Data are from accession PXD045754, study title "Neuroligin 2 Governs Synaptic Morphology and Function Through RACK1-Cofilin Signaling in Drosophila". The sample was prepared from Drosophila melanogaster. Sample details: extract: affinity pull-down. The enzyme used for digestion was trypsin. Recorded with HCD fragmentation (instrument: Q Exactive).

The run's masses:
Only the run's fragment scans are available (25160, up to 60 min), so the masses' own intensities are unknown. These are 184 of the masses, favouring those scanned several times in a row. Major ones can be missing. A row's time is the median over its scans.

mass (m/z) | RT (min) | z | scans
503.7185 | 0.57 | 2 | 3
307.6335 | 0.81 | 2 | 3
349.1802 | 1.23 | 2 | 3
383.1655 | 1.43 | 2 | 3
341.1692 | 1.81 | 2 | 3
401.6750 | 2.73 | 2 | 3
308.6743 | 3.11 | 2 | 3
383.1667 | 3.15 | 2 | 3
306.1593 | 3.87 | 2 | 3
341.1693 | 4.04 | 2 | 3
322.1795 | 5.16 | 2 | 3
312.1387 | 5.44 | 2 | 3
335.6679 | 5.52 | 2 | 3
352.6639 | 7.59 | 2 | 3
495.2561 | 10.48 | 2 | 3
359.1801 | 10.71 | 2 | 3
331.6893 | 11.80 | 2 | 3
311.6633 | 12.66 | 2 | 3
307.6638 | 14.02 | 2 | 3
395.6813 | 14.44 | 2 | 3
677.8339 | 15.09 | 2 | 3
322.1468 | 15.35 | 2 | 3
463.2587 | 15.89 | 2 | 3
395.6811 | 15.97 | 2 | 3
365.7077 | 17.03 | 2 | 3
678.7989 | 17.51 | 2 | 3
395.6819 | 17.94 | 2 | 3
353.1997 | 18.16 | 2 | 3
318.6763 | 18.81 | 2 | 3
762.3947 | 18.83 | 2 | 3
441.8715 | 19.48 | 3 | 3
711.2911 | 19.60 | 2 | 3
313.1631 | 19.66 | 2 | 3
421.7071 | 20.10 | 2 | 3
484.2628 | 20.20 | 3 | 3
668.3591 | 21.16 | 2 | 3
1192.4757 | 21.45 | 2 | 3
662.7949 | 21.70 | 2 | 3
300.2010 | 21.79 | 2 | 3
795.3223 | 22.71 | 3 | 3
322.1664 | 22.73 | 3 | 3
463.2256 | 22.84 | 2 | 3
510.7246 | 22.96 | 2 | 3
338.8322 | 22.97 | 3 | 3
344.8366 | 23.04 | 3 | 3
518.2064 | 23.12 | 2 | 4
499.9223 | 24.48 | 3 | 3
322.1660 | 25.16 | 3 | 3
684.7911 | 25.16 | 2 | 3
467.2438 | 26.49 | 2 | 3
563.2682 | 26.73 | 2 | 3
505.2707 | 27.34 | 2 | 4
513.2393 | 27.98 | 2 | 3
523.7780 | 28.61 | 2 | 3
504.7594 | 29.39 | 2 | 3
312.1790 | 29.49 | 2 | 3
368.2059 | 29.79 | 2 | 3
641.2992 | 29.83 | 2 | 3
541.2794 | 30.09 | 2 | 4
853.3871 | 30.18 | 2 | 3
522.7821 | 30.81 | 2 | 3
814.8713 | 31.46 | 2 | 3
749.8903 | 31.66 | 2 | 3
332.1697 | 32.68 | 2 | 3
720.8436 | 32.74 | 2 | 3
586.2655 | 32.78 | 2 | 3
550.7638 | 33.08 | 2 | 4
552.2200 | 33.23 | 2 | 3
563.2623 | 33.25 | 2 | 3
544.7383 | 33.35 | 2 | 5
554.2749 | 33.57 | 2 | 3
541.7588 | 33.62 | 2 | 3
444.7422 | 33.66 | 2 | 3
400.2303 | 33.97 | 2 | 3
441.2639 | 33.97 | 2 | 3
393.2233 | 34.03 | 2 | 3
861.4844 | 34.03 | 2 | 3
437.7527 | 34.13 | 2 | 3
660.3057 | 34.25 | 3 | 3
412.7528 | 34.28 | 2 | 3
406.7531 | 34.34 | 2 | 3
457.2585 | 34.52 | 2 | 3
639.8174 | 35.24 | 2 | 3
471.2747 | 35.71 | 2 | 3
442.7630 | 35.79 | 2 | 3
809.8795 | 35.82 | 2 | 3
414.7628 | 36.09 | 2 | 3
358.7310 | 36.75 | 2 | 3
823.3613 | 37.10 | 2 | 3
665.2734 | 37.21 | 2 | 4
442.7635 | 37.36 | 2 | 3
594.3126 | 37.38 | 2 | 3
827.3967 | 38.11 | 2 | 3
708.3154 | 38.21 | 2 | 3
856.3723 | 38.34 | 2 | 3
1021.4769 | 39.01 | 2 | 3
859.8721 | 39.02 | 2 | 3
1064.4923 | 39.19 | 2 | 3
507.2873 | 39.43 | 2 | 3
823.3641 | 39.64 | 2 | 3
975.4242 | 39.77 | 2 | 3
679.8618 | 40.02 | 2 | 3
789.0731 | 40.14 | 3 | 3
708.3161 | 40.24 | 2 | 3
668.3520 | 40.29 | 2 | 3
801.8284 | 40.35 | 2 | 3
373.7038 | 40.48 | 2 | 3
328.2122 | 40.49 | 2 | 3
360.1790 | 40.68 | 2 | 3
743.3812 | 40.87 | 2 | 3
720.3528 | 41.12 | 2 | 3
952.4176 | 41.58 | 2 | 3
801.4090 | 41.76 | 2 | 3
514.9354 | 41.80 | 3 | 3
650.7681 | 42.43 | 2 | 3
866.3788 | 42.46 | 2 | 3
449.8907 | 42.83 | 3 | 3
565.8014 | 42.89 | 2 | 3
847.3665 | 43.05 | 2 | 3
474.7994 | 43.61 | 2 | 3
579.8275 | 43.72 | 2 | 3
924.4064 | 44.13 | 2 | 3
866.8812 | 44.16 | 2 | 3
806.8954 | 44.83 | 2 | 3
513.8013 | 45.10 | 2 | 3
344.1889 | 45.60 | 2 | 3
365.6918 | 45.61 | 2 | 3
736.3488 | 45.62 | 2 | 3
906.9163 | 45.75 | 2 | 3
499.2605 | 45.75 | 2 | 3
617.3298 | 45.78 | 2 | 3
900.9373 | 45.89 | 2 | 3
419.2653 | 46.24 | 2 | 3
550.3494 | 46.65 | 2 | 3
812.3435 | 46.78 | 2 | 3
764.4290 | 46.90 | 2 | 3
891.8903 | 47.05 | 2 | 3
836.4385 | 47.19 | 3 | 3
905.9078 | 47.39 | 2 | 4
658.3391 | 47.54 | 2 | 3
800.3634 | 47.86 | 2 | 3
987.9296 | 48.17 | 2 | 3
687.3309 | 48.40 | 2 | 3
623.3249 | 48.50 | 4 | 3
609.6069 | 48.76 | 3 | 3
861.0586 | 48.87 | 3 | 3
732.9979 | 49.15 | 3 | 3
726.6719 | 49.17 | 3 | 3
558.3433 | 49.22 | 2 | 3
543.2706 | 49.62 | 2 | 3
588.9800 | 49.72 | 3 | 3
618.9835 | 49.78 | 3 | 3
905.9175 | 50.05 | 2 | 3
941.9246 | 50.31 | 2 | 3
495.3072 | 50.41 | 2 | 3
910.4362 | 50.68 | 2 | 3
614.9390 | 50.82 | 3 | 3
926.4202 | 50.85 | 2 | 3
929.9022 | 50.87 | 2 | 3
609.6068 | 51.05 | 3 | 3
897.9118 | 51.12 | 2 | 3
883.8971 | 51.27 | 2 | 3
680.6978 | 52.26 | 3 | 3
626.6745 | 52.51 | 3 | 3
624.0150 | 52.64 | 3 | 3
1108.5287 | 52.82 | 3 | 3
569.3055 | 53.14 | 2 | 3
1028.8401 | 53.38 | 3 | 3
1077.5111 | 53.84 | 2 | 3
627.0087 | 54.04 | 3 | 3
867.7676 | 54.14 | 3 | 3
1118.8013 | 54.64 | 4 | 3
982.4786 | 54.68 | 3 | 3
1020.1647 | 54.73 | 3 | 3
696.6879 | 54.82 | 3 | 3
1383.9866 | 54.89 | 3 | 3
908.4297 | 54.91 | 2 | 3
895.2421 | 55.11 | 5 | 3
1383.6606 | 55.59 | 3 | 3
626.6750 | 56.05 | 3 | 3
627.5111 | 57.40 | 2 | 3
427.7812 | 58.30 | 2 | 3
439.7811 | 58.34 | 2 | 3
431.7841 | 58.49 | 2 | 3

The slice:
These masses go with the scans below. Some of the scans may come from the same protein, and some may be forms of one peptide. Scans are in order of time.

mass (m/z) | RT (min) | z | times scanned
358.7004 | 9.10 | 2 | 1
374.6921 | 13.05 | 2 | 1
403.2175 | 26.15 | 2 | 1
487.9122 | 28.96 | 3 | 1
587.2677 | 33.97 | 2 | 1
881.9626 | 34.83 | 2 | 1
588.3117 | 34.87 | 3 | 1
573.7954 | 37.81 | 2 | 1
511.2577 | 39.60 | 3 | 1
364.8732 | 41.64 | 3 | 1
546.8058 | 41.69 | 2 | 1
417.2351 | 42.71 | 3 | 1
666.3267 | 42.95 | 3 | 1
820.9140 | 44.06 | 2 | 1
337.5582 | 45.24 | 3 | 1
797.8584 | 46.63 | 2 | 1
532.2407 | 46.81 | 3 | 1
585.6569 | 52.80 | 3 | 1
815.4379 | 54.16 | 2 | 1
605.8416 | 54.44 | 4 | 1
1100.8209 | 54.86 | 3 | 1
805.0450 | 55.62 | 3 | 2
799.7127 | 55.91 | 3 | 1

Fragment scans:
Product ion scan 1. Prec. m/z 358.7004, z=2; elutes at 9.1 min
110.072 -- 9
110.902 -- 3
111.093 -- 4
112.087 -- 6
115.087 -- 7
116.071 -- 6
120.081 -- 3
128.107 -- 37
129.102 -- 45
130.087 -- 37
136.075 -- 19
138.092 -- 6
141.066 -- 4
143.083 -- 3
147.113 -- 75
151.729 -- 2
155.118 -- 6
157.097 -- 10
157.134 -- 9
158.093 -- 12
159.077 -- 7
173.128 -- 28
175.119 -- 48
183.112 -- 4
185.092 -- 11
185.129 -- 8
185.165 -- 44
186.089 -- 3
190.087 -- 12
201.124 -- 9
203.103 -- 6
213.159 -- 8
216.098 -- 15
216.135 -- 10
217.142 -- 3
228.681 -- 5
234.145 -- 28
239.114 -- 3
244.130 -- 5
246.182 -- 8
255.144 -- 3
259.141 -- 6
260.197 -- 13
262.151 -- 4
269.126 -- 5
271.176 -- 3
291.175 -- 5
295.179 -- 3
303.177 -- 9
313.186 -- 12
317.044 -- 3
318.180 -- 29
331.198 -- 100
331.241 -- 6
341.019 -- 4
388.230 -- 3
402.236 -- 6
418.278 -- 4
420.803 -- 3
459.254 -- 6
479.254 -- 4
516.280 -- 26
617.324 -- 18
Plausible peptides:
#1 VTGGAPSK (confidence 0.99)
Protein: Large ribosomal subunit protein uL29 (RpL35-RA, C6SV02)
Fragment matches:
y3 331.198
y1 147.113
y1-H2O 129.102
y1-NH3 130.087
y2 234.145
a2 173.128
y6 516.280
y7 617.324
int TGG 216.098
y3-H2O 313.186
int PS 185.092
y2-H2O 216.135
int PS-CO 157.097
b2 201.124
int TG 159.077
y4 402.236
y5 459.254
int TG-H2O 141.066
b2-H2O 183.112
int GGA 186.089

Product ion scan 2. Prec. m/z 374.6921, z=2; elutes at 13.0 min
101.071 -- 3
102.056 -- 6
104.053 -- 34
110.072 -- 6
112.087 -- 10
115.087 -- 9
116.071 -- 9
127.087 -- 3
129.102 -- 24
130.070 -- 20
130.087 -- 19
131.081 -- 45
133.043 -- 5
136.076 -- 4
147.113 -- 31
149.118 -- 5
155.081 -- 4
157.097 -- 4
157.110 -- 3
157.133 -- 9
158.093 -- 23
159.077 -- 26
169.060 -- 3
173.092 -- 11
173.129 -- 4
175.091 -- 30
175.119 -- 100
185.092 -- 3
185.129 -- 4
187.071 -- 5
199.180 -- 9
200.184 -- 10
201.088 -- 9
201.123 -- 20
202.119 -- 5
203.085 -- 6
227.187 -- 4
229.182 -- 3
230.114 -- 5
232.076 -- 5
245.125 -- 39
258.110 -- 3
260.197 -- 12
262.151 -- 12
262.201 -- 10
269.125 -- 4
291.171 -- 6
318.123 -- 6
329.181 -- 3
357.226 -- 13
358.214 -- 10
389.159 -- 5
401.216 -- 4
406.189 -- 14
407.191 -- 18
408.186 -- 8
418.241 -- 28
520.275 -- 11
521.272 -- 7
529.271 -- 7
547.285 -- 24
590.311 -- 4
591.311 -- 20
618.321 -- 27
Plausible peptides:
#1 SAAIAC[Carbamidomethyl]R (confidence 0.80)
Protein: Calcium-transporting ATPase sarcoplasmic/endoplasmic reticulum type (SERCA, P22700), if the peptide is right
Fragment matches:
y1 175.119
a2 131.081
b2 159.077
y1-NH3 158.093
y3 406.189
immonium R-NH3 112.087
y2-NH3 318.123
a3 202.119
y3-NH3 389.159
b3 230.114
immonium C(cam) 133.043
y5 590.311
y1-H2O 157.110

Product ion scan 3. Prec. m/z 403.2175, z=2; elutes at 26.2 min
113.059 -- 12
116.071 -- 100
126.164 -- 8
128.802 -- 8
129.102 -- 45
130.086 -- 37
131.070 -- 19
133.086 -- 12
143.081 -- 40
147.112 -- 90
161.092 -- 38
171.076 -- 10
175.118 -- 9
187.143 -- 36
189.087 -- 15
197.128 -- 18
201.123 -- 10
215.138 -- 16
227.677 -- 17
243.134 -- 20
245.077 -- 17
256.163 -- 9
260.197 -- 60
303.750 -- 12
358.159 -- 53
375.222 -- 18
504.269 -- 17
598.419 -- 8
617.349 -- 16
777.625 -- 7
Plausible peptides:
#1 STIEDIK (confidence 0.95)
Protein: Acyl carrier protein (A0A1B2AKC6)
Fragment matches:
y1 147.112
y2 260.197
int IED 358.159
y1-H2O 129.102
a2 161.092
y1-NH3 130.086
y3 375.222
y4 504.269
y5 617.349
b2 189.087
b2-H2O 171.076

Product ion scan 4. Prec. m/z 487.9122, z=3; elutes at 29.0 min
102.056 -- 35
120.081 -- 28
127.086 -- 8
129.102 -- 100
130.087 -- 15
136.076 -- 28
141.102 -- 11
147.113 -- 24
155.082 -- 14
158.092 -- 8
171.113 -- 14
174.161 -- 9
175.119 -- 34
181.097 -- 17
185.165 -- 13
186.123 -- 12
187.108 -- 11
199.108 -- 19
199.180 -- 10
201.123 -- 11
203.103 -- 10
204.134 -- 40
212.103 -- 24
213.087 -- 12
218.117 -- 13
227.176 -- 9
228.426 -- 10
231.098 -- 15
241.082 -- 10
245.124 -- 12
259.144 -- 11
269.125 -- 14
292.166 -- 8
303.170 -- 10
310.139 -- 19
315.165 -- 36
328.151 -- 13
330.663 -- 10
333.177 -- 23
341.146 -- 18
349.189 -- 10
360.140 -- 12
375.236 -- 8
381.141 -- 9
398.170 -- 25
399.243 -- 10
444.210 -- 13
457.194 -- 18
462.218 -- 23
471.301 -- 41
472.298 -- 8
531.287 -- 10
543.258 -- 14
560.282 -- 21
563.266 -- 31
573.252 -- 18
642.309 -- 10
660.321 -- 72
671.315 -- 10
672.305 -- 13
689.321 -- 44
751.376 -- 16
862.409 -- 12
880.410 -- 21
Plausible peptides:
#1 KYGPNELPTEEGK (confidence 0.99)
Protein: Calcium-transporting ATPase sarcoplasmic/endoplasmic reticulum type (SERCA, P22700)
Fragment matches:
y1-H2O 129.102
y6 660.321
b6 689.321
y2 204.134
y3-H2O 315.165
immonium E 102.056
y5 563.266
immonium Y 136.076
int GPNE 398.170
y1 147.113
y3 333.177
y4 462.218
b5 560.282
int PTE-H2O 310.139
int PTEE 457.194
int PNE 341.146
y1-NH3 130.087
int GPN 269.125
b5-NH3 543.258
b6-NH3 672.305
int PTE 328.151
y4-H2O 444.210
y2-H2O 186.123
int TEE 360.140
y2-NH3 187.108
b3 349.189
y6++ 330.663
y6-H2O 642.309
b6-H2O 671.315
b2 292.166

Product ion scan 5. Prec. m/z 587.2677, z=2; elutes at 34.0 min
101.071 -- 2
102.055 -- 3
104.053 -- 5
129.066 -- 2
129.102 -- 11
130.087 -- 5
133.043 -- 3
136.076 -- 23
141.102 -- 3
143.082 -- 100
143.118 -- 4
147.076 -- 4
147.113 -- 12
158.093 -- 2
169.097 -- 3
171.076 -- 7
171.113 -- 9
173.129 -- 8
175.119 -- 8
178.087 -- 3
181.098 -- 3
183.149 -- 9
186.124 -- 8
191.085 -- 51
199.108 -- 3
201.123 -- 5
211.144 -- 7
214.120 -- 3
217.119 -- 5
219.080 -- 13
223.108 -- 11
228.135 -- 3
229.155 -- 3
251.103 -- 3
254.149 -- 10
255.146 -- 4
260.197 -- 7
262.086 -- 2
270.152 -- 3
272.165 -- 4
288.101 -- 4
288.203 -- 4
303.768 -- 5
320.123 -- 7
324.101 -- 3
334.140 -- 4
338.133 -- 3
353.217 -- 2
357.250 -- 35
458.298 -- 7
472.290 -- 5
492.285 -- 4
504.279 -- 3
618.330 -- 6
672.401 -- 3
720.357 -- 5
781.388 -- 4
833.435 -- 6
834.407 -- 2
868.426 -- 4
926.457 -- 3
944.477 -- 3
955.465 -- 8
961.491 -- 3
Plausible peptides:
#1 SMSSYC[Carbamidomethyl]TPLK (confidence 0.99)
Protein: Calcium-transporting ATPase sarcoplasmic/endoplasmic reticulum type (SERCA, P22700)
Fragment matches:
a2 191.085
y3 357.250
immonium Y 136.076
b2 219.080
y1 147.113
y1-H2O 129.102
y8 955.465
int SSY-H2O 320.123
y2 260.197
y4 458.298
y5 618.330
y1-NH3 130.087
immonium M 104.053
y6 781.388
y7 868.426
b3-H2O 288.101
int SSY 338.133
immonium C(cam) 133.043

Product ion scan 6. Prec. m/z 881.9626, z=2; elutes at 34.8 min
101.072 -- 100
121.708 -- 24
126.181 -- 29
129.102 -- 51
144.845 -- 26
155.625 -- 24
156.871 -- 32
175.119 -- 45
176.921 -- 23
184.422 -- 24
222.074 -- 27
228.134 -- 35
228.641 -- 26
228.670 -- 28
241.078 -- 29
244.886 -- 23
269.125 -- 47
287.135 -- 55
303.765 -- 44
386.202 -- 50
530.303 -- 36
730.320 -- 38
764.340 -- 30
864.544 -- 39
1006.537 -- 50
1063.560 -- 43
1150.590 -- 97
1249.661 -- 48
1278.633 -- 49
Plausible peptides:
#1 ASQVQVSGPHIENLQR (confidence 0.99)
Protein: Pyrroline-5-carboxylate reductase (P5cr, Q6NP47)
Fragment matches:
immonium Q 101.072
y10 1150.590
b3 287.135
y8 1006.537
b4 386.202
y11 1249.661
b3-H2O 269.125
y1 175.119
y9 1063.560
y4 530.303
int QV 228.134

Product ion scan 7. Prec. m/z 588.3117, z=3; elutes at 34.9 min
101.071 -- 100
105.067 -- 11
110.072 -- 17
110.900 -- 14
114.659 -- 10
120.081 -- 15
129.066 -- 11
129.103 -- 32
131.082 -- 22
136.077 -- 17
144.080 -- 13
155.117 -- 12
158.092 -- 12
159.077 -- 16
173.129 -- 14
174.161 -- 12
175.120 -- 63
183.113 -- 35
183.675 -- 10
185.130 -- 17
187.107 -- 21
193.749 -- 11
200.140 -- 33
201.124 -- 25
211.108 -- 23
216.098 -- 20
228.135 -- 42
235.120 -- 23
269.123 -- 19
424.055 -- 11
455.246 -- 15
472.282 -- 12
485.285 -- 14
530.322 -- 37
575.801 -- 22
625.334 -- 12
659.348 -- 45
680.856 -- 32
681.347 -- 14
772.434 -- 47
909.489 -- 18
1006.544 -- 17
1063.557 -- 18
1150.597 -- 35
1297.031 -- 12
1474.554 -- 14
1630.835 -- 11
Same neutral mass as scan 6, in a different charge state and at about the same time. The peaks in common include that scan's y1, y8, y9 and y10.
Plausible peptides:
#1 ASQVQVSGPHIENLQR (confidence 0.99)
Protein: Pyrroline-5-carboxylate reductase (P5cr, Q6NP47)
Fragment matches:
immonium Q 101.071
y1 175.120
y6 772.434
y5 659.348
y10 1150.597
y12-NH3++ 680.856
y10++ 575.801
a2 131.082
b3-H2O 269.123
y7 909.489
y9 1063.557
immonium H 110.072
y8 1006.544
b2 159.077
y7++ 455.246
y11++ 625.334
y1-NH3 158.092

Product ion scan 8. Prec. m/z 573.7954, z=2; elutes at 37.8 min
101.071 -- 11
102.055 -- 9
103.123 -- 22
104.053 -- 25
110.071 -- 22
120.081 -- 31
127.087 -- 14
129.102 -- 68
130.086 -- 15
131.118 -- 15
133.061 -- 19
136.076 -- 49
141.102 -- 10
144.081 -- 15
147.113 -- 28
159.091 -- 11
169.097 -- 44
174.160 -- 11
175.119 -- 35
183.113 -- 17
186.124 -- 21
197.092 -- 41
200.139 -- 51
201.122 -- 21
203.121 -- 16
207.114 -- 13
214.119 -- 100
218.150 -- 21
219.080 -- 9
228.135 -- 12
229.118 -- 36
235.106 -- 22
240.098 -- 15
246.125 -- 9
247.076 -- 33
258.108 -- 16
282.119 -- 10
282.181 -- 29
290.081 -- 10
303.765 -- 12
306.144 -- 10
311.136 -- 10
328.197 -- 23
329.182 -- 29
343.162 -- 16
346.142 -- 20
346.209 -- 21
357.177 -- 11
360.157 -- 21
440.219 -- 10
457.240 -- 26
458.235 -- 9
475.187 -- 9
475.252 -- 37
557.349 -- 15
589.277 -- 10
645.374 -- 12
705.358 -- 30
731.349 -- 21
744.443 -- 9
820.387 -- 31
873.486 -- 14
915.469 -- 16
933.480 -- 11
Plausible peptides:
#1 VNIDMVEQAK (confidence 0.99)
Protein: V-type proton ATPase subunit C (Vha44, Q9V7N5)
Fragment matches:
b2 214.119
y1-H2O 129.102
y2-H2O 200.139
b2-NH3 197.092
y4 475.252
y7 820.387
y6 705.358
y3-NH3 329.182
y1 147.113
y4-H2O 457.240
immonium M 104.053
y3-H2O 328.197
y3 346.209
int IDM 360.157
y2-NH3 201.122
y2 218.150
a2 186.124
int DMV 346.142
y8-H2O 915.469
int NID 343.162
y1-NH3 130.086
immonium Q 101.071
y8 933.480
int VEQ 357.177
y8-H2O++ 458.235
int DMVE 475.187
immonium E 102.055

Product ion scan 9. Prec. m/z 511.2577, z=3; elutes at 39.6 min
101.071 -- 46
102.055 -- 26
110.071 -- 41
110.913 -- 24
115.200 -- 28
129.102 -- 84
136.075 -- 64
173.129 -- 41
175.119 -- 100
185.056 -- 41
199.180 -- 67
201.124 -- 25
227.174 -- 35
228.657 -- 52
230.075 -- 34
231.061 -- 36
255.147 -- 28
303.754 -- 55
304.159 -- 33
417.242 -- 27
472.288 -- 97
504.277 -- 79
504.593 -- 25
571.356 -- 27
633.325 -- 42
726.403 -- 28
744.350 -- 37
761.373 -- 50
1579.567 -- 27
Plausible peptides:
#1 IINDESVQESLER (confidence 0.99)
Protein: Glutamate dehydrogenase, mitochondrial (Gdh, P54385)
Fragment matches:
y1 175.119
y4 504.277
a2 199.180
y6 761.373
immonium Q 101.071
y5 633.325
y6-NH3 744.350
b2 227.174
y2 304.159
y3 417.242
immonium E 102.055

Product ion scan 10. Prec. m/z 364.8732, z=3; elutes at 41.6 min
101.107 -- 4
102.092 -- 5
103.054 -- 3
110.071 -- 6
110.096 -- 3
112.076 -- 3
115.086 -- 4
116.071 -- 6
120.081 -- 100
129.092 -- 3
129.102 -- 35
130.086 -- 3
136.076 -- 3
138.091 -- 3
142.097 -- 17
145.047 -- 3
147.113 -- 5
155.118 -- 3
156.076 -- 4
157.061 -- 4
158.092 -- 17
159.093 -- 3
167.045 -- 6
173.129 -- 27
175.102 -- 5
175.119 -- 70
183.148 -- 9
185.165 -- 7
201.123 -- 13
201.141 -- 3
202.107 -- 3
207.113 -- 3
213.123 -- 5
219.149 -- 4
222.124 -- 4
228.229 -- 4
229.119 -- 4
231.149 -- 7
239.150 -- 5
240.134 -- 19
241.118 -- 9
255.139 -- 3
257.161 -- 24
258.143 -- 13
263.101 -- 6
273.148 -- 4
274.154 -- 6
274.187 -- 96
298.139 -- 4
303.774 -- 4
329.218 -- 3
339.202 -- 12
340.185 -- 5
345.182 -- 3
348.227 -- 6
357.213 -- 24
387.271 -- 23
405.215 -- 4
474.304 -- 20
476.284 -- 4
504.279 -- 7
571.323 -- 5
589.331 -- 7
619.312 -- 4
Plausible peptides:
#1 KEVFDSIVR (confidence 0.99)
Protein: Calcium-transporting ATPase sarcoplasmic/endoplasmic reticulum type (SERCA, P22700)
Fragment matches:
immonium F 120.081
y2 274.187
y1 175.119
int SI-CO 173.129
y2-NH3 257.161
b3 357.213
y3 387.271
y4 474.304
b2-H2O 240.134
y1-NH3 158.092
int SI 201.123
b2 258.143
b3-H2O 339.202
b2-NH3 241.118
b4 504.279
y5 589.331
int FD 263.101
b3-NH3 340.185
y5-H2O 571.323
int EV 229.119
a4 476.284
b5 619.312
a1 101.107
a3 329.218

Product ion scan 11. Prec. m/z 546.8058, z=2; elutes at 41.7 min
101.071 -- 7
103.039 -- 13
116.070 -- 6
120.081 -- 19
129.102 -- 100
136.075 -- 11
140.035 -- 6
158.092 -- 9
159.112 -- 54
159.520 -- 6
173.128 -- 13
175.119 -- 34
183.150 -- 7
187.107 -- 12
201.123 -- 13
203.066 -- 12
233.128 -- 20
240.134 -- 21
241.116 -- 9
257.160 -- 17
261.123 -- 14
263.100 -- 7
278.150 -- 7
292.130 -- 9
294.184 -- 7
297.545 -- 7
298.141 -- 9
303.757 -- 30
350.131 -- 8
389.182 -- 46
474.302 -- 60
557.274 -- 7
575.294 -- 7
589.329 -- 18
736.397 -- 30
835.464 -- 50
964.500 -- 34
Same neutral mass as scan 10, in a different charge state and at about the same time. The peaks in common include scan 10's y1, y4 and y5.
Plausible peptides:
#1 KEVFDSIVR (confidence 0.99)
Protein: Calcium-transporting ATPase sarcoplasmic/endoplasmic reticulum type (SERCA, P22700)
Fragment matches:
y4 474.302
y7 835.464
y8 964.500
y1 175.119
y6 736.397
b2-H2O 240.134
immonium F 120.081
y5 589.329
y2-NH3 257.160
int SI 201.123
int SI-CO 173.128
int DS 203.066
y1-NH3 158.092
b2-NH3 241.116
int FDS 350.131
int FD 263.100

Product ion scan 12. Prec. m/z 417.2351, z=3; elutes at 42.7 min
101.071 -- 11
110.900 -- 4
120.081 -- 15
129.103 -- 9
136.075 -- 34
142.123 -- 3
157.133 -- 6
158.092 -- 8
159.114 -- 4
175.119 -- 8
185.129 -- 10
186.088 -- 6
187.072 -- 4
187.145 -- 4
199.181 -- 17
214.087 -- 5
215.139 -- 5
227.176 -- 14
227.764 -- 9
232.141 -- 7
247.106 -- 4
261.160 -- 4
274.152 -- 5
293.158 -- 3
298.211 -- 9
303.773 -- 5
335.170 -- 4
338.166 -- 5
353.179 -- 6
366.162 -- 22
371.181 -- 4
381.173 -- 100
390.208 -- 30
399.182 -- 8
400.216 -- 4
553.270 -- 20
Plausible peptides:
#1 ILALTGQYGTGR (confidence 0.99)
Protein: Calcium-transporting ATPase sarcoplasmic/endoplasmic reticulum type (SERCA, P22700)
Fragment matches:
immonium Y 136.075
y4 390.208
y5 553.270
a2 199.181
b2 227.176
immonium Q 101.071
b3 298.211
y1-NH3 158.092
y1 175.119
y2 232.141
int LTGQ 400.216

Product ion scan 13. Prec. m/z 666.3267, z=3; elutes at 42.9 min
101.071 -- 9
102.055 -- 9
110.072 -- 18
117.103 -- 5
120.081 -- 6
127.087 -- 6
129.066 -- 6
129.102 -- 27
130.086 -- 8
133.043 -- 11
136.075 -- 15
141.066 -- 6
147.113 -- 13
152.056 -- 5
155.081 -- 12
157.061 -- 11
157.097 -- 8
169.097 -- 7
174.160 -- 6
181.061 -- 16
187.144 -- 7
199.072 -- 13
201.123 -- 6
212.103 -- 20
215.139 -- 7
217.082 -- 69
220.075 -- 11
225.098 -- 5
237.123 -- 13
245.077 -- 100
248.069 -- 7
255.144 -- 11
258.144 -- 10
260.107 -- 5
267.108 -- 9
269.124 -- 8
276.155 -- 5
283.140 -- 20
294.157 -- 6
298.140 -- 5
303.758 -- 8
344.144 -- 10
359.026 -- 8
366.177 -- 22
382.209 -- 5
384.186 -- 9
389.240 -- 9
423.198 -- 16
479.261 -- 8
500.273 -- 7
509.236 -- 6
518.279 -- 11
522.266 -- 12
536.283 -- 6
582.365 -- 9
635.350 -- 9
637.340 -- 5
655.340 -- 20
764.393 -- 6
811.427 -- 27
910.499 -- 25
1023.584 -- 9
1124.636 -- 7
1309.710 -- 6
Plausible peptides:
#1 DEVC[Carbamidomethyl]SPGGATIVGVHELEK (confidence 0.99)
Protein: Pyrroline-5-carboxylate reductase (P5cr, Q6NP47)
Fragment matches:
b2 245.077
a2 217.082
y7 811.427
y1-H2O 129.102
y8 910.499
int VHE 366.177
int PGG 212.103
int PGGA 283.140
y5 655.340
immonium H 110.072
int GVHE 423.198
y1 147.113
int PG 155.081
immonium C(cam) 133.043
int C[Carbamidomethyl]S-CO 220.075
y4 518.279
y2-H2O 258.144
b3 344.144
int PGGAT 384.186
int GA-CO 101.071
immonium E 102.055
int HE 267.108
y3 389.240
y9 1023.584
int VG 157.097
int VHEL 479.261
y1-NH3 130.086
y10 1124.636
int C[Carbamidomethyl]S 248.069
int TI-CO 187.144
int TI 215.139
y4-H2O 500.273
int GA 129.066
int GVH 294.157
int PG-CO 127.087
y13 1309.710
int HELE 509.236
int VC[Carbamidomethyl] 260.107
y2 276.155

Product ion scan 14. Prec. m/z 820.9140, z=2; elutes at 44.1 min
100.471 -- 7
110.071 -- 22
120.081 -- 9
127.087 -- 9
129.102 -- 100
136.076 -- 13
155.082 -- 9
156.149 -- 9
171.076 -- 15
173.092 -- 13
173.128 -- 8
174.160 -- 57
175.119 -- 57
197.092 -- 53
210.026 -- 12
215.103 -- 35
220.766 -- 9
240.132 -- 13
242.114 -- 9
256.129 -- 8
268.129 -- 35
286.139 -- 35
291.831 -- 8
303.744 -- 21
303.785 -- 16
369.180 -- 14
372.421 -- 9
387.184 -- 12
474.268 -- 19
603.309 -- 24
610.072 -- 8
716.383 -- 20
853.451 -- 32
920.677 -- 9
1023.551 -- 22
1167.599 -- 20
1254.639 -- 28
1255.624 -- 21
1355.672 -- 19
Plausible peptides:
#1 [Acetyl]-ATATSGSGLHLEAIDR (confidence 0.99)
Protein: Lipid storage droplets surface-binding protein 1 (Lsd-1, Q9VCI3)
Fragment matches:
y1 175.119
b2-H2O 197.092
b3-H2O 268.129
b2 215.103
b3 286.139
y7 853.451
y12 1254.639
y5 603.309
immonium H 110.071
y9 1023.551
y6 716.383
y11 1167.599
y13 1355.672
y4 474.268
b4-H2O 369.180
int TA 173.092
b4 387.184
int TA-H2O 155.082

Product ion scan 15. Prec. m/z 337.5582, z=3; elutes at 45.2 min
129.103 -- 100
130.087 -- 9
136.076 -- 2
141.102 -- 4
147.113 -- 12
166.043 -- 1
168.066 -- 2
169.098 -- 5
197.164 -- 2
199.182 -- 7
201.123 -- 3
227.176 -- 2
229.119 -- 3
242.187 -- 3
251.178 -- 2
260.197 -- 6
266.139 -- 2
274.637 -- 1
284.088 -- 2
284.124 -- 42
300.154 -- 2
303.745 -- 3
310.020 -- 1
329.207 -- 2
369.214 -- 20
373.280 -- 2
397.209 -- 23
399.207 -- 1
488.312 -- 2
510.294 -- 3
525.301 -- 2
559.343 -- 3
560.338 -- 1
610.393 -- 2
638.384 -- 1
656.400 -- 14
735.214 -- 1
Plausible peptides:
#1 LLKPADIIK (confidence 0.99)
Protein: Acyl carrier protein (A0A1B2AKC6)
Fragment matches:
y1-H2O 129.103
y6 656.400
y1 147.113
y1-NH3 130.087
a2 199.182
y2 260.197
y5 559.343
y2-H2O 242.187
y3 373.280
b2 227.176
y4 488.312
a6 610.393
b6 638.384

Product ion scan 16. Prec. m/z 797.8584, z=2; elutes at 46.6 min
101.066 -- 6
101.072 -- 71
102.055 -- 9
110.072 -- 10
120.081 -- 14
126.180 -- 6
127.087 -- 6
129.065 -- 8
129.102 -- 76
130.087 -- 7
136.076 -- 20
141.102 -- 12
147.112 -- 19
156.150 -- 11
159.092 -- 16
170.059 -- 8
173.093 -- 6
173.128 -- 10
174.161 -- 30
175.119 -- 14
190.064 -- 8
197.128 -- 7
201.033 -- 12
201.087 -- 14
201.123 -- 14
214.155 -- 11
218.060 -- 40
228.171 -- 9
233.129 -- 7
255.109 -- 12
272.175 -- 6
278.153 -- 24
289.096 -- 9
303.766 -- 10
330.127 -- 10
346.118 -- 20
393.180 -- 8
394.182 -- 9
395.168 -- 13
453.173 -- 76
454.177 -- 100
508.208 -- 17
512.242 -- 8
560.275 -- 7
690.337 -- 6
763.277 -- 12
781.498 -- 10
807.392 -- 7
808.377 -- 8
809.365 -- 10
Plausible peptides:
#1 GC[Carbamidomethyl]QIAEESLVDDMK (confidence 0.99)
Protein: Glutamate dehydrogenase, mitochondrial (Gdh, P54385)
Fragment matches:
y1-H2O 129.102
immonium Q 101.072
b2 218.060
y2 278.153
b3 346.118
y1 147.112
y4 508.208
immonium E 102.055
a2 190.064
y3 393.180
y1-NH3 130.087
y7 807.392

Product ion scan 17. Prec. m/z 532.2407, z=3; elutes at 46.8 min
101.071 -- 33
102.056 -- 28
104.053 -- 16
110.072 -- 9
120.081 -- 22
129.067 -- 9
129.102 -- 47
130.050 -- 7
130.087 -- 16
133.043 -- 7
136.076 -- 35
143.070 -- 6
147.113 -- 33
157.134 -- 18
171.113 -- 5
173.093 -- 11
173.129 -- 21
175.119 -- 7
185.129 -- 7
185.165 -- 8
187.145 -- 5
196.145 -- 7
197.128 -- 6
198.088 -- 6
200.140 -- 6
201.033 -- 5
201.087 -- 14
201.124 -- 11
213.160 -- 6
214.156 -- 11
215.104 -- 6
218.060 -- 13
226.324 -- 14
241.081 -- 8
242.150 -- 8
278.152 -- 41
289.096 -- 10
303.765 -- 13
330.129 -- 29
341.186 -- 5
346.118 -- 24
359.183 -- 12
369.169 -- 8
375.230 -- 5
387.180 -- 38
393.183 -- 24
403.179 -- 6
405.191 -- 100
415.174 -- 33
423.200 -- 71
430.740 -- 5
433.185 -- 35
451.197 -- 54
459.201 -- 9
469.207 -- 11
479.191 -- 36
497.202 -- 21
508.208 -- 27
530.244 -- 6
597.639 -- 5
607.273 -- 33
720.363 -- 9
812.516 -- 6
The same neutral mass as scan 16, at another charge and at about the same time. Recurring here: that scan's b2, b3, y1, y2, y3 and y4.
Plausible peptides:
#1 GC[Carbamidomethyl]QIAEESLVDDMK (confidence 0.99)
Protein: Glutamate dehydrogenase, mitochondrial (Gdh, P54385)
Fragment matches:
y1-H2O 129.102
y2 278.152
y1 147.113
immonium Q 101.071
y5 607.273
int AEE 330.129
immonium E 102.056
y4 508.208
y3 393.183
b3 346.118
immonium M 104.053
y1-NH3 130.087
b2 218.060
b4 459.201
y6 720.363
immonium C(cam) 133.043
b5 530.244

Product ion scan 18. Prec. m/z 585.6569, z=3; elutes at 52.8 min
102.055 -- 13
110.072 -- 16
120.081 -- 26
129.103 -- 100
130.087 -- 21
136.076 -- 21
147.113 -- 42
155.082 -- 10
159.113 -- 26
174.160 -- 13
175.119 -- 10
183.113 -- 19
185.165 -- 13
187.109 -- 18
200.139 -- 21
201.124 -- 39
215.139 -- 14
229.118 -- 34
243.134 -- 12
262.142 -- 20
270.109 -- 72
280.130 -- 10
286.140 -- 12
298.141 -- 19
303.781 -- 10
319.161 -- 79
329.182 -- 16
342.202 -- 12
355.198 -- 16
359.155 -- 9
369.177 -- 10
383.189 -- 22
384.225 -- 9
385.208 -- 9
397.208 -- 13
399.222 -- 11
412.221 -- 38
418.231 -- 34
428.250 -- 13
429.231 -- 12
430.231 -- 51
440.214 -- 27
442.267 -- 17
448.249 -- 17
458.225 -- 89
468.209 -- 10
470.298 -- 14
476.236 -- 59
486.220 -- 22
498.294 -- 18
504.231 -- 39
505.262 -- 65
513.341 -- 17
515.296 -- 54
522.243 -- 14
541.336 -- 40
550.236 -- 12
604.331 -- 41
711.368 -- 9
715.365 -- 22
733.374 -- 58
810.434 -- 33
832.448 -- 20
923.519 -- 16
Plausible peptides:
#1 AKEIVPGDLVEVSVGDK (confidence 0.99)
Protein: Calcium-transporting ATPase sarcoplasmic/endoplasmic reticulum type (SERCA, P22700)
Fragment matches:
y1-H2O 129.103
y3 319.161
int PGD 270.109
y5 505.262
y7 733.374
y1 147.113
y6 604.331
b5 541.336
y4 418.231
b8 810.434
y7-H2O 715.365
y1-NH3 130.087
b2 200.139
y2 262.142
y8 832.448
b2-NH3 183.113
b4 442.267
a5 513.341
b9 923.519
b3 329.182
int KEIV 470.298
immonium E 102.055
b8-NH3++ 397.208
int EIV 342.202
int GDL 286.140
int VPGD 369.177
int GDLV 385.208
int SVGD 359.155

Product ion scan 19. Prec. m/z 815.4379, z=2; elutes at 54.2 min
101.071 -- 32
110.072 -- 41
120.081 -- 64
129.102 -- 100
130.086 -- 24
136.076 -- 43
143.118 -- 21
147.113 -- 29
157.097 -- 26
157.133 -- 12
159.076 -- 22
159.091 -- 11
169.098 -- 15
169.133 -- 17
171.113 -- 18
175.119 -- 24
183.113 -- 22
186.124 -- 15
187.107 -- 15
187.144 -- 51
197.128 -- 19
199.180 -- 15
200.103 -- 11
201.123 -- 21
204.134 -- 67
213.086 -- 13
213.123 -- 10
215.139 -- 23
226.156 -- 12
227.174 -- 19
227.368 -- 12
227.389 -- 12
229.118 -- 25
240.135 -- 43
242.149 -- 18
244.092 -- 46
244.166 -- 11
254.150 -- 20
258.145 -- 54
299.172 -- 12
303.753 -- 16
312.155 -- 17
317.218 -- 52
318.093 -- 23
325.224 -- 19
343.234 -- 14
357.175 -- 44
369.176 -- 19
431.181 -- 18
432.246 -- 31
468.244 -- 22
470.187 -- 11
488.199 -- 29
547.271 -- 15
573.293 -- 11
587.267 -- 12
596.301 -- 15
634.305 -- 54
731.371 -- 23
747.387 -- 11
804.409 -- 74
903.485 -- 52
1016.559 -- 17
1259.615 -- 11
Plausible peptides:
#1 VGTLDQLVGLSDDLGK (confidence 0.99)
Protein: V-type proton ATPase subunit C (Vha44, Q9V7N5)
Fragment matches:
a2 129.102
y8 804.409
y2 204.134
y6 634.305
b3 258.145
y3 317.218
y9 903.485
int TL-CO 187.144
int DQ 244.092
int LDQ 357.175
b3-H2O 240.135
immonium Q 101.071
y4 432.246
y1 147.113
b2 157.097
int LD 229.118
y1-NH3 130.086
int SDD 318.093
int TL 215.139
b5-H2O 468.244
int GT 159.076
int LS-H2O 183.113
int GL-CO 143.118
int LS 201.123
int TL-H2O 197.128
int GL 171.113
int QL 242.149
y10 1016.559
y2-NH3 187.107
y5 547.271
b6-H2O 596.301
y2-H2O 186.124
y7 747.387

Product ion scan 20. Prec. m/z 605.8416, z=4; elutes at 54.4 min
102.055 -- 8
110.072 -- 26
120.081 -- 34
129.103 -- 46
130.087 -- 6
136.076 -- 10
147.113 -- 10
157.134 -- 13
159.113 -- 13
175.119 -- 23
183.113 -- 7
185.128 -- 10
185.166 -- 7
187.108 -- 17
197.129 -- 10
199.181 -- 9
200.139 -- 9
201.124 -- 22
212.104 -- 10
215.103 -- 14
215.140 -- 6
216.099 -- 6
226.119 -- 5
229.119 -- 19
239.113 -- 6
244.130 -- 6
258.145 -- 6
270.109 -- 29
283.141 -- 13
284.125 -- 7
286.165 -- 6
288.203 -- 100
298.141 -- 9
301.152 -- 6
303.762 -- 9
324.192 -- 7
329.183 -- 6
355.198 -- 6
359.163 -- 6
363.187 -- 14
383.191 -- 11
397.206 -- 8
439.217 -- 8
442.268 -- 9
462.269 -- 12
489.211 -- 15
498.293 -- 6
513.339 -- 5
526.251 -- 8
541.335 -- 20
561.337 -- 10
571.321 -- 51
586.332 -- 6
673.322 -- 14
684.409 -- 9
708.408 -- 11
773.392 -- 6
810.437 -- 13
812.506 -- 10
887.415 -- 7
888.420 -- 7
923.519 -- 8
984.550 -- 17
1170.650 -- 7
Compared with scan 18, this peptide measures about 665.39 Da heavier. Shared peaks include that scan's b2, b3, b4, b5, b8 and b9. Shifted by that mass: scan 18's y1 to 812.506 (y7 here), y3 to 984.550 (y9 here), y5 to 1170.650 (y11 here).
Plausible peptides:
#1 AKEIVPGDLVEVSVGDKIPADIR (confidence 0.99)
Protein: Calcium-transporting ATPase sarcoplasmic/endoplasmic reticulum type (SERCA, P22700)
Fragment matches:
y2 288.203
y5 571.321
int PGD 270.109
y1 175.119
b5 541.335
y9 984.550
b8 810.437
b9++ 462.269
int PGDL 383.191
y7 812.506
b4 442.268
y6 684.409
b2 200.139
b9 923.519
b8-NH3++ 397.206
immonium E 102.055
int PAD 284.125
y11 1170.650
b2-NH3 183.113
b3 329.183
int SVG 244.130
int GDK 301.152
y5++ 286.165
int SVG-H2O 226.119
a5 513.339

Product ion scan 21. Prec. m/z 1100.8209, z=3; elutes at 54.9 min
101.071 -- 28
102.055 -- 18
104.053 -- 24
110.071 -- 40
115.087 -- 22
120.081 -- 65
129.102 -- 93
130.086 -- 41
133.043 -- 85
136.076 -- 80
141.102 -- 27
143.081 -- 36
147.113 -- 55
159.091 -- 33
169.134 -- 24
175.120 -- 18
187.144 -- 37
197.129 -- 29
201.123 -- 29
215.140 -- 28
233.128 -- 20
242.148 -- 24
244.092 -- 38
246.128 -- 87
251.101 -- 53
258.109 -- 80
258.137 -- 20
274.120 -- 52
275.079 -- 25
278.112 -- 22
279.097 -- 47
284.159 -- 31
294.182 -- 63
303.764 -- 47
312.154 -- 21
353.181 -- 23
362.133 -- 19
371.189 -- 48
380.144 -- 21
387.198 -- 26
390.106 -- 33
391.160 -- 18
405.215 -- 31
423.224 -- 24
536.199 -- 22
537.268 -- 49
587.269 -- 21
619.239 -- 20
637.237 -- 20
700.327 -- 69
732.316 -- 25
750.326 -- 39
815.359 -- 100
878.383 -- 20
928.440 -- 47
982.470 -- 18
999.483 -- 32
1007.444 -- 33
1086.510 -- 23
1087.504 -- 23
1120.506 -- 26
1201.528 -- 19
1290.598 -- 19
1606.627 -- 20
Plausible peptides:
#1 AADYDTLQELSTIC[Carbamidomethyl]IMC[Carbamidomethyl]NDSAIDYNEFK (confidence 0.99)
Protein: Calcium-transporting ATPase sarcoplasmic/endoplasmic reticulum type (SERCA, P22700)
Fragment matches:
y6 815.359
y1-H2O 129.102
int IC[Carbamidomethyl]-CO 246.128
immonium C(cam) 133.043
immonium Y 136.076
b3 258.109
y5 700.327
immonium F 120.081
y2 294.182
y1 147.113
int DY-CO 251.101
int IC[Carbamidomethyl] 274.120
y4 537.268
int LQE 371.189
int DY 279.097
y7 928.440
y1-NH3 130.086
b7 750.326
int NE 244.092
int TL-CO 187.144
b2 143.081
int C[Carbamidomethyl]ND 390.106
b9 1007.444
y8 999.483
y3-H2O 405.215
int TL-H2O 197.129
int LS 201.123
immonium Q 101.071
int TL 215.140
b10 1120.506
int C[Carbamidomethyl]N 275.079
b7-H2O 732.316
immonium M 104.053
y3 423.224
int LQ 242.148
y9 M+1 1087.504
y9 1086.510
int LQE-H2O 353.181
a2 115.087
b5 536.199
int YN 278.112
int YDT 380.144
y13 1606.627
b6-H2O 619.239
b8 878.383
b6 637.237
int YDT-H2O 362.133
y10 1201.528
b12-H2O 1290.598
y8-NH3 982.470
int NEF 391.160
immonium E 102.055

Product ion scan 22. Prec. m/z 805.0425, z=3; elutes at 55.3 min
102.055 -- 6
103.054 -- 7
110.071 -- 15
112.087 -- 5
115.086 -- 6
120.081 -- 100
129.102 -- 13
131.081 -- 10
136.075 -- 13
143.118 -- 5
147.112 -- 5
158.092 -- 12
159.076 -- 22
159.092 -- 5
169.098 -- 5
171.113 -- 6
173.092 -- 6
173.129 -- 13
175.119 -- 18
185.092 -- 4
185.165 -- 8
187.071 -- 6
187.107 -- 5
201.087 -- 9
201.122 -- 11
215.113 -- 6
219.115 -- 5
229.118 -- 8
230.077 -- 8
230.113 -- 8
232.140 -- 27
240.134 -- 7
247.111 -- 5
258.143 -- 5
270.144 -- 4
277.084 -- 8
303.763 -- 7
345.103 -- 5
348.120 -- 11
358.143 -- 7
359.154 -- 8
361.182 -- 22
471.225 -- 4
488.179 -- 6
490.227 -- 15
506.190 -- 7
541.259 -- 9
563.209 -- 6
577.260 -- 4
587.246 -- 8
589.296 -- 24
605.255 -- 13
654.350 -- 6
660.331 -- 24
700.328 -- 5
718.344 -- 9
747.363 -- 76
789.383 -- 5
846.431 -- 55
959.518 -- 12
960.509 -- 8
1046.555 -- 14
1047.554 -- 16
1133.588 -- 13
Plausible peptides:
#1 SAAEM[Oxidation]VLADDNFSSIVSAVEEGR (confidence 0.99)
Protein: Calcium-transporting ATPase sarcoplasmic/endoplasmic reticulum type (SERCA, P22700)
Fragment matches:
immonium F 120.081
y7 747.363
y8 846.431
y2 232.140
y6 660.331
y5 589.296
b2 159.076
y3 361.182
y1 175.119
y10 M+1 1047.554
y4 490.227
y10 1046.555
y11 1133.588
b6 605.255
int SI-CO 173.129
y9 959.518
y1-NH3 158.092
int AEM[Oxidation] 348.120
int SI 201.122
a2 131.081
b6-CH4SO 541.259
b7 718.344
int AE 201.087
b4 359.154
int VE 229.118
b6-H2O 587.246
int DN 230.077
int EM[Oxidation] 277.084
b3 230.113
b5 506.190
int VSA-H2O 240.134
b5-H2O 488.179
immonium E 102.055
y2-NH3 215.113
int AD 187.071
int AV 171.113
b7-CH4SO 654.350
int AE-CO 173.092
b8 789.383
int M[Oxidation]V-CO 219.115
int VS 187.107
int DDN 345.103
int VSA 258.143
int M[Oxidation]V 247.111
int AV-CO 143.118
immonium R-NH3 112.087
b7-H2O 700.328
int VS-H2O 169.098
a6 577.260

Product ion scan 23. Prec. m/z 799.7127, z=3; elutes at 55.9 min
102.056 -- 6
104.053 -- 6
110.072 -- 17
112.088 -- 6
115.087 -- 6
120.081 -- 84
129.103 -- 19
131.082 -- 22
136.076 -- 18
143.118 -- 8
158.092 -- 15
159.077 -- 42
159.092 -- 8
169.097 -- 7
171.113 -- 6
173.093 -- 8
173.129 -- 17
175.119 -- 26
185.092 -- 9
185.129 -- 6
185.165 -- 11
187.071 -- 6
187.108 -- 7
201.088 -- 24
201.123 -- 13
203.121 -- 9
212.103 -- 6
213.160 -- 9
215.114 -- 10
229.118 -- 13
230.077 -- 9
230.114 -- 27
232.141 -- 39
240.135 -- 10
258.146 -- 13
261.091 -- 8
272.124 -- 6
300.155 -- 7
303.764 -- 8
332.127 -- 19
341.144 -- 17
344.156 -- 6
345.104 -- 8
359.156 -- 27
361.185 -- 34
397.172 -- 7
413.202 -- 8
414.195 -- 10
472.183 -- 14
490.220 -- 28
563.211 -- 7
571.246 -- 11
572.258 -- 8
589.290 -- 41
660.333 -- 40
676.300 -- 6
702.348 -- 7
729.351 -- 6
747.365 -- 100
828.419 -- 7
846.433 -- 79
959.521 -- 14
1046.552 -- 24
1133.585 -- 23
Relative to scan 22, this peptide measures about 15.99 Da lighter. Recurring here: scan 22's y3, y5, y6, y7, y8, y9, y10 and y11. Moved by the same mass: that scan's b7 to 702.348.
Plausible peptides:
#1 SAAEMVLADDNFSSIVSAVEEGR (confidence 0.99)
Protein: Calcium-transporting ATPase sarcoplasmic/endoplasmic reticulum type (SERCA, P22700)
Fragment matches:
y7 747.365
immonium F 120.081
y8 846.433
b2 159.077
y5 589.290
y6 660.333
y2 232.141
y3 361.185
b4 359.156
b3 230.114
y1 175.119
int AE 201.088
y10 1046.552
y11 1133.585
a2 131.082
int AEM 332.127
b4-H2O 341.144
int SI-CO 173.129
y1-NH3 158.092
y9 959.521
b5-H2O 472.183
int VSA 258.146
int SI 201.123
int VE 229.118
int VL-CO 185.165
int VSA-H2O 240.135
y2-NH3 215.114
int DN 230.077
int VL 213.160
int DDN 345.104
int EM 261.091
int AV-CO 143.118
int AE-CO 173.093
int LAD 300.155
y8-H2O 828.419
b7 702.348
int VS-H2O 169.097
int VS 187.108
immonium R-NH3 112.088
b3-H2O 212.103
immonium M 104.053
int AAE 272.124
int AD 187.071
y7-H2O 729.351
y3-NH3 344.156
int AV 171.113
int LA 185.129
immonium E 102.056

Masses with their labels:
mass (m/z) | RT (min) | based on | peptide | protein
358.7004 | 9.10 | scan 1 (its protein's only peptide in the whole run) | VTGGAPSK | RpL35-RA (rests on one peptide)
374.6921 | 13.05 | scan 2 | SAAIAC[Carbamidomethyl]R (uncertain) | SERCA, if the peptide is right
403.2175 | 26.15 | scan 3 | STIEDIK | Acyl carrier protein (A0A1B2AKC6)
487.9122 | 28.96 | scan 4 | KYGPNELPTEEGK | SERCA
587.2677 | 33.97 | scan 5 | SMSSYC[Carbamidomethyl]TPLK | SERCA
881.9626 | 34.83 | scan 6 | ASQVQVSGPHIENLQR | P5cr
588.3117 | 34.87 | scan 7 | ASQVQVSGPHIENLQR | P5cr
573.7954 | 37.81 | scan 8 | VNIDMVEQAK | Vha44
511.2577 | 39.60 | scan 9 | IINDESVQESLER | Gdh
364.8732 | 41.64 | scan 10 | KEVFDSIVR | SERCA
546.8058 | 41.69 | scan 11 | KEVFDSIVR | SERCA
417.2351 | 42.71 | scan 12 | ILALTGQYGTGR | SERCA
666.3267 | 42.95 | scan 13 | DEVC[Carbamidomethyl]SPGGATIVGVHELEK | P5cr
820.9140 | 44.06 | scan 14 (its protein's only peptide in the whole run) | [Acetyl]-ATATSGSGLHLEAIDR | Lsd-1 (rests on one peptide)
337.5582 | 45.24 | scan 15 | LLKPADIIK | Acyl carrier protein (A0A1B2AKC6)
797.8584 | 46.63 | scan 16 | GC[Carbamidomethyl]QIAEESLVDDMK | Gdh
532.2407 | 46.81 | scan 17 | GC[Carbamidomethyl]QIAEESLVDDMK | Gdh
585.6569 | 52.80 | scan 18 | AKEIVPGDLVEVSVGDK | SERCA
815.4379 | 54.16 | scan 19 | VGTLDQLVGLSDDLGK | Vha44
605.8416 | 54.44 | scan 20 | AKEIVPGDLVEVSVGDKIPADIR | SERCA
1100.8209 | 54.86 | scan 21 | AADYDTLQELSTIC[Carbamidomethyl]IMC[Carbamidomethyl]NDSAIDYNEFK | SERCA
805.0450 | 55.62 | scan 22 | SAAEM[Oxidation]VLADDNFSSIVSAVEEGR | SERCA
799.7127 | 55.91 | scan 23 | SAAEMVLADDNFSSIVSAVEEGR | SERCA

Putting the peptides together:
- Scans 3 and 15: 2 peptides of Acyl carrier protein (A0A1B2AKC6). These scans cover residues 61-67 and 125-133 of its 143 residues.
- Scans 4, 5, 10, 11, 12, 18, 20, 21, 22 and 23: 8 peptides of Calcium-transporting ATPase sarcoplasmic/endoplasmic reticulum type (SERCA, P22700). These scans cover residues 35-47, 142-164, 404-431, 493-502, 545-556, 605-613 and 729-751 of its 1020 residues. Scan 2 may belong here too.
- Scans 6, 7 and 13: 2 peptides of Pyrroline-5-carboxylate reductase (P5cr, Q6NP47). These scans cover residues 93-108 and 299-317 of its 341 residues.
- Scans 8 and 19: 2 peptides of V-type proton ATPase subunit C (Vha44, Q9V7N5). These scans cover residues 46-61 and 826-835 of its 836 residues.
- Scans 9, 16 and 17: 2 peptides of Glutamate dehydrogenase, mitochondrial (Gdh, P54385). These scans cover residues 68-81 and 469-481 of its 562 residues.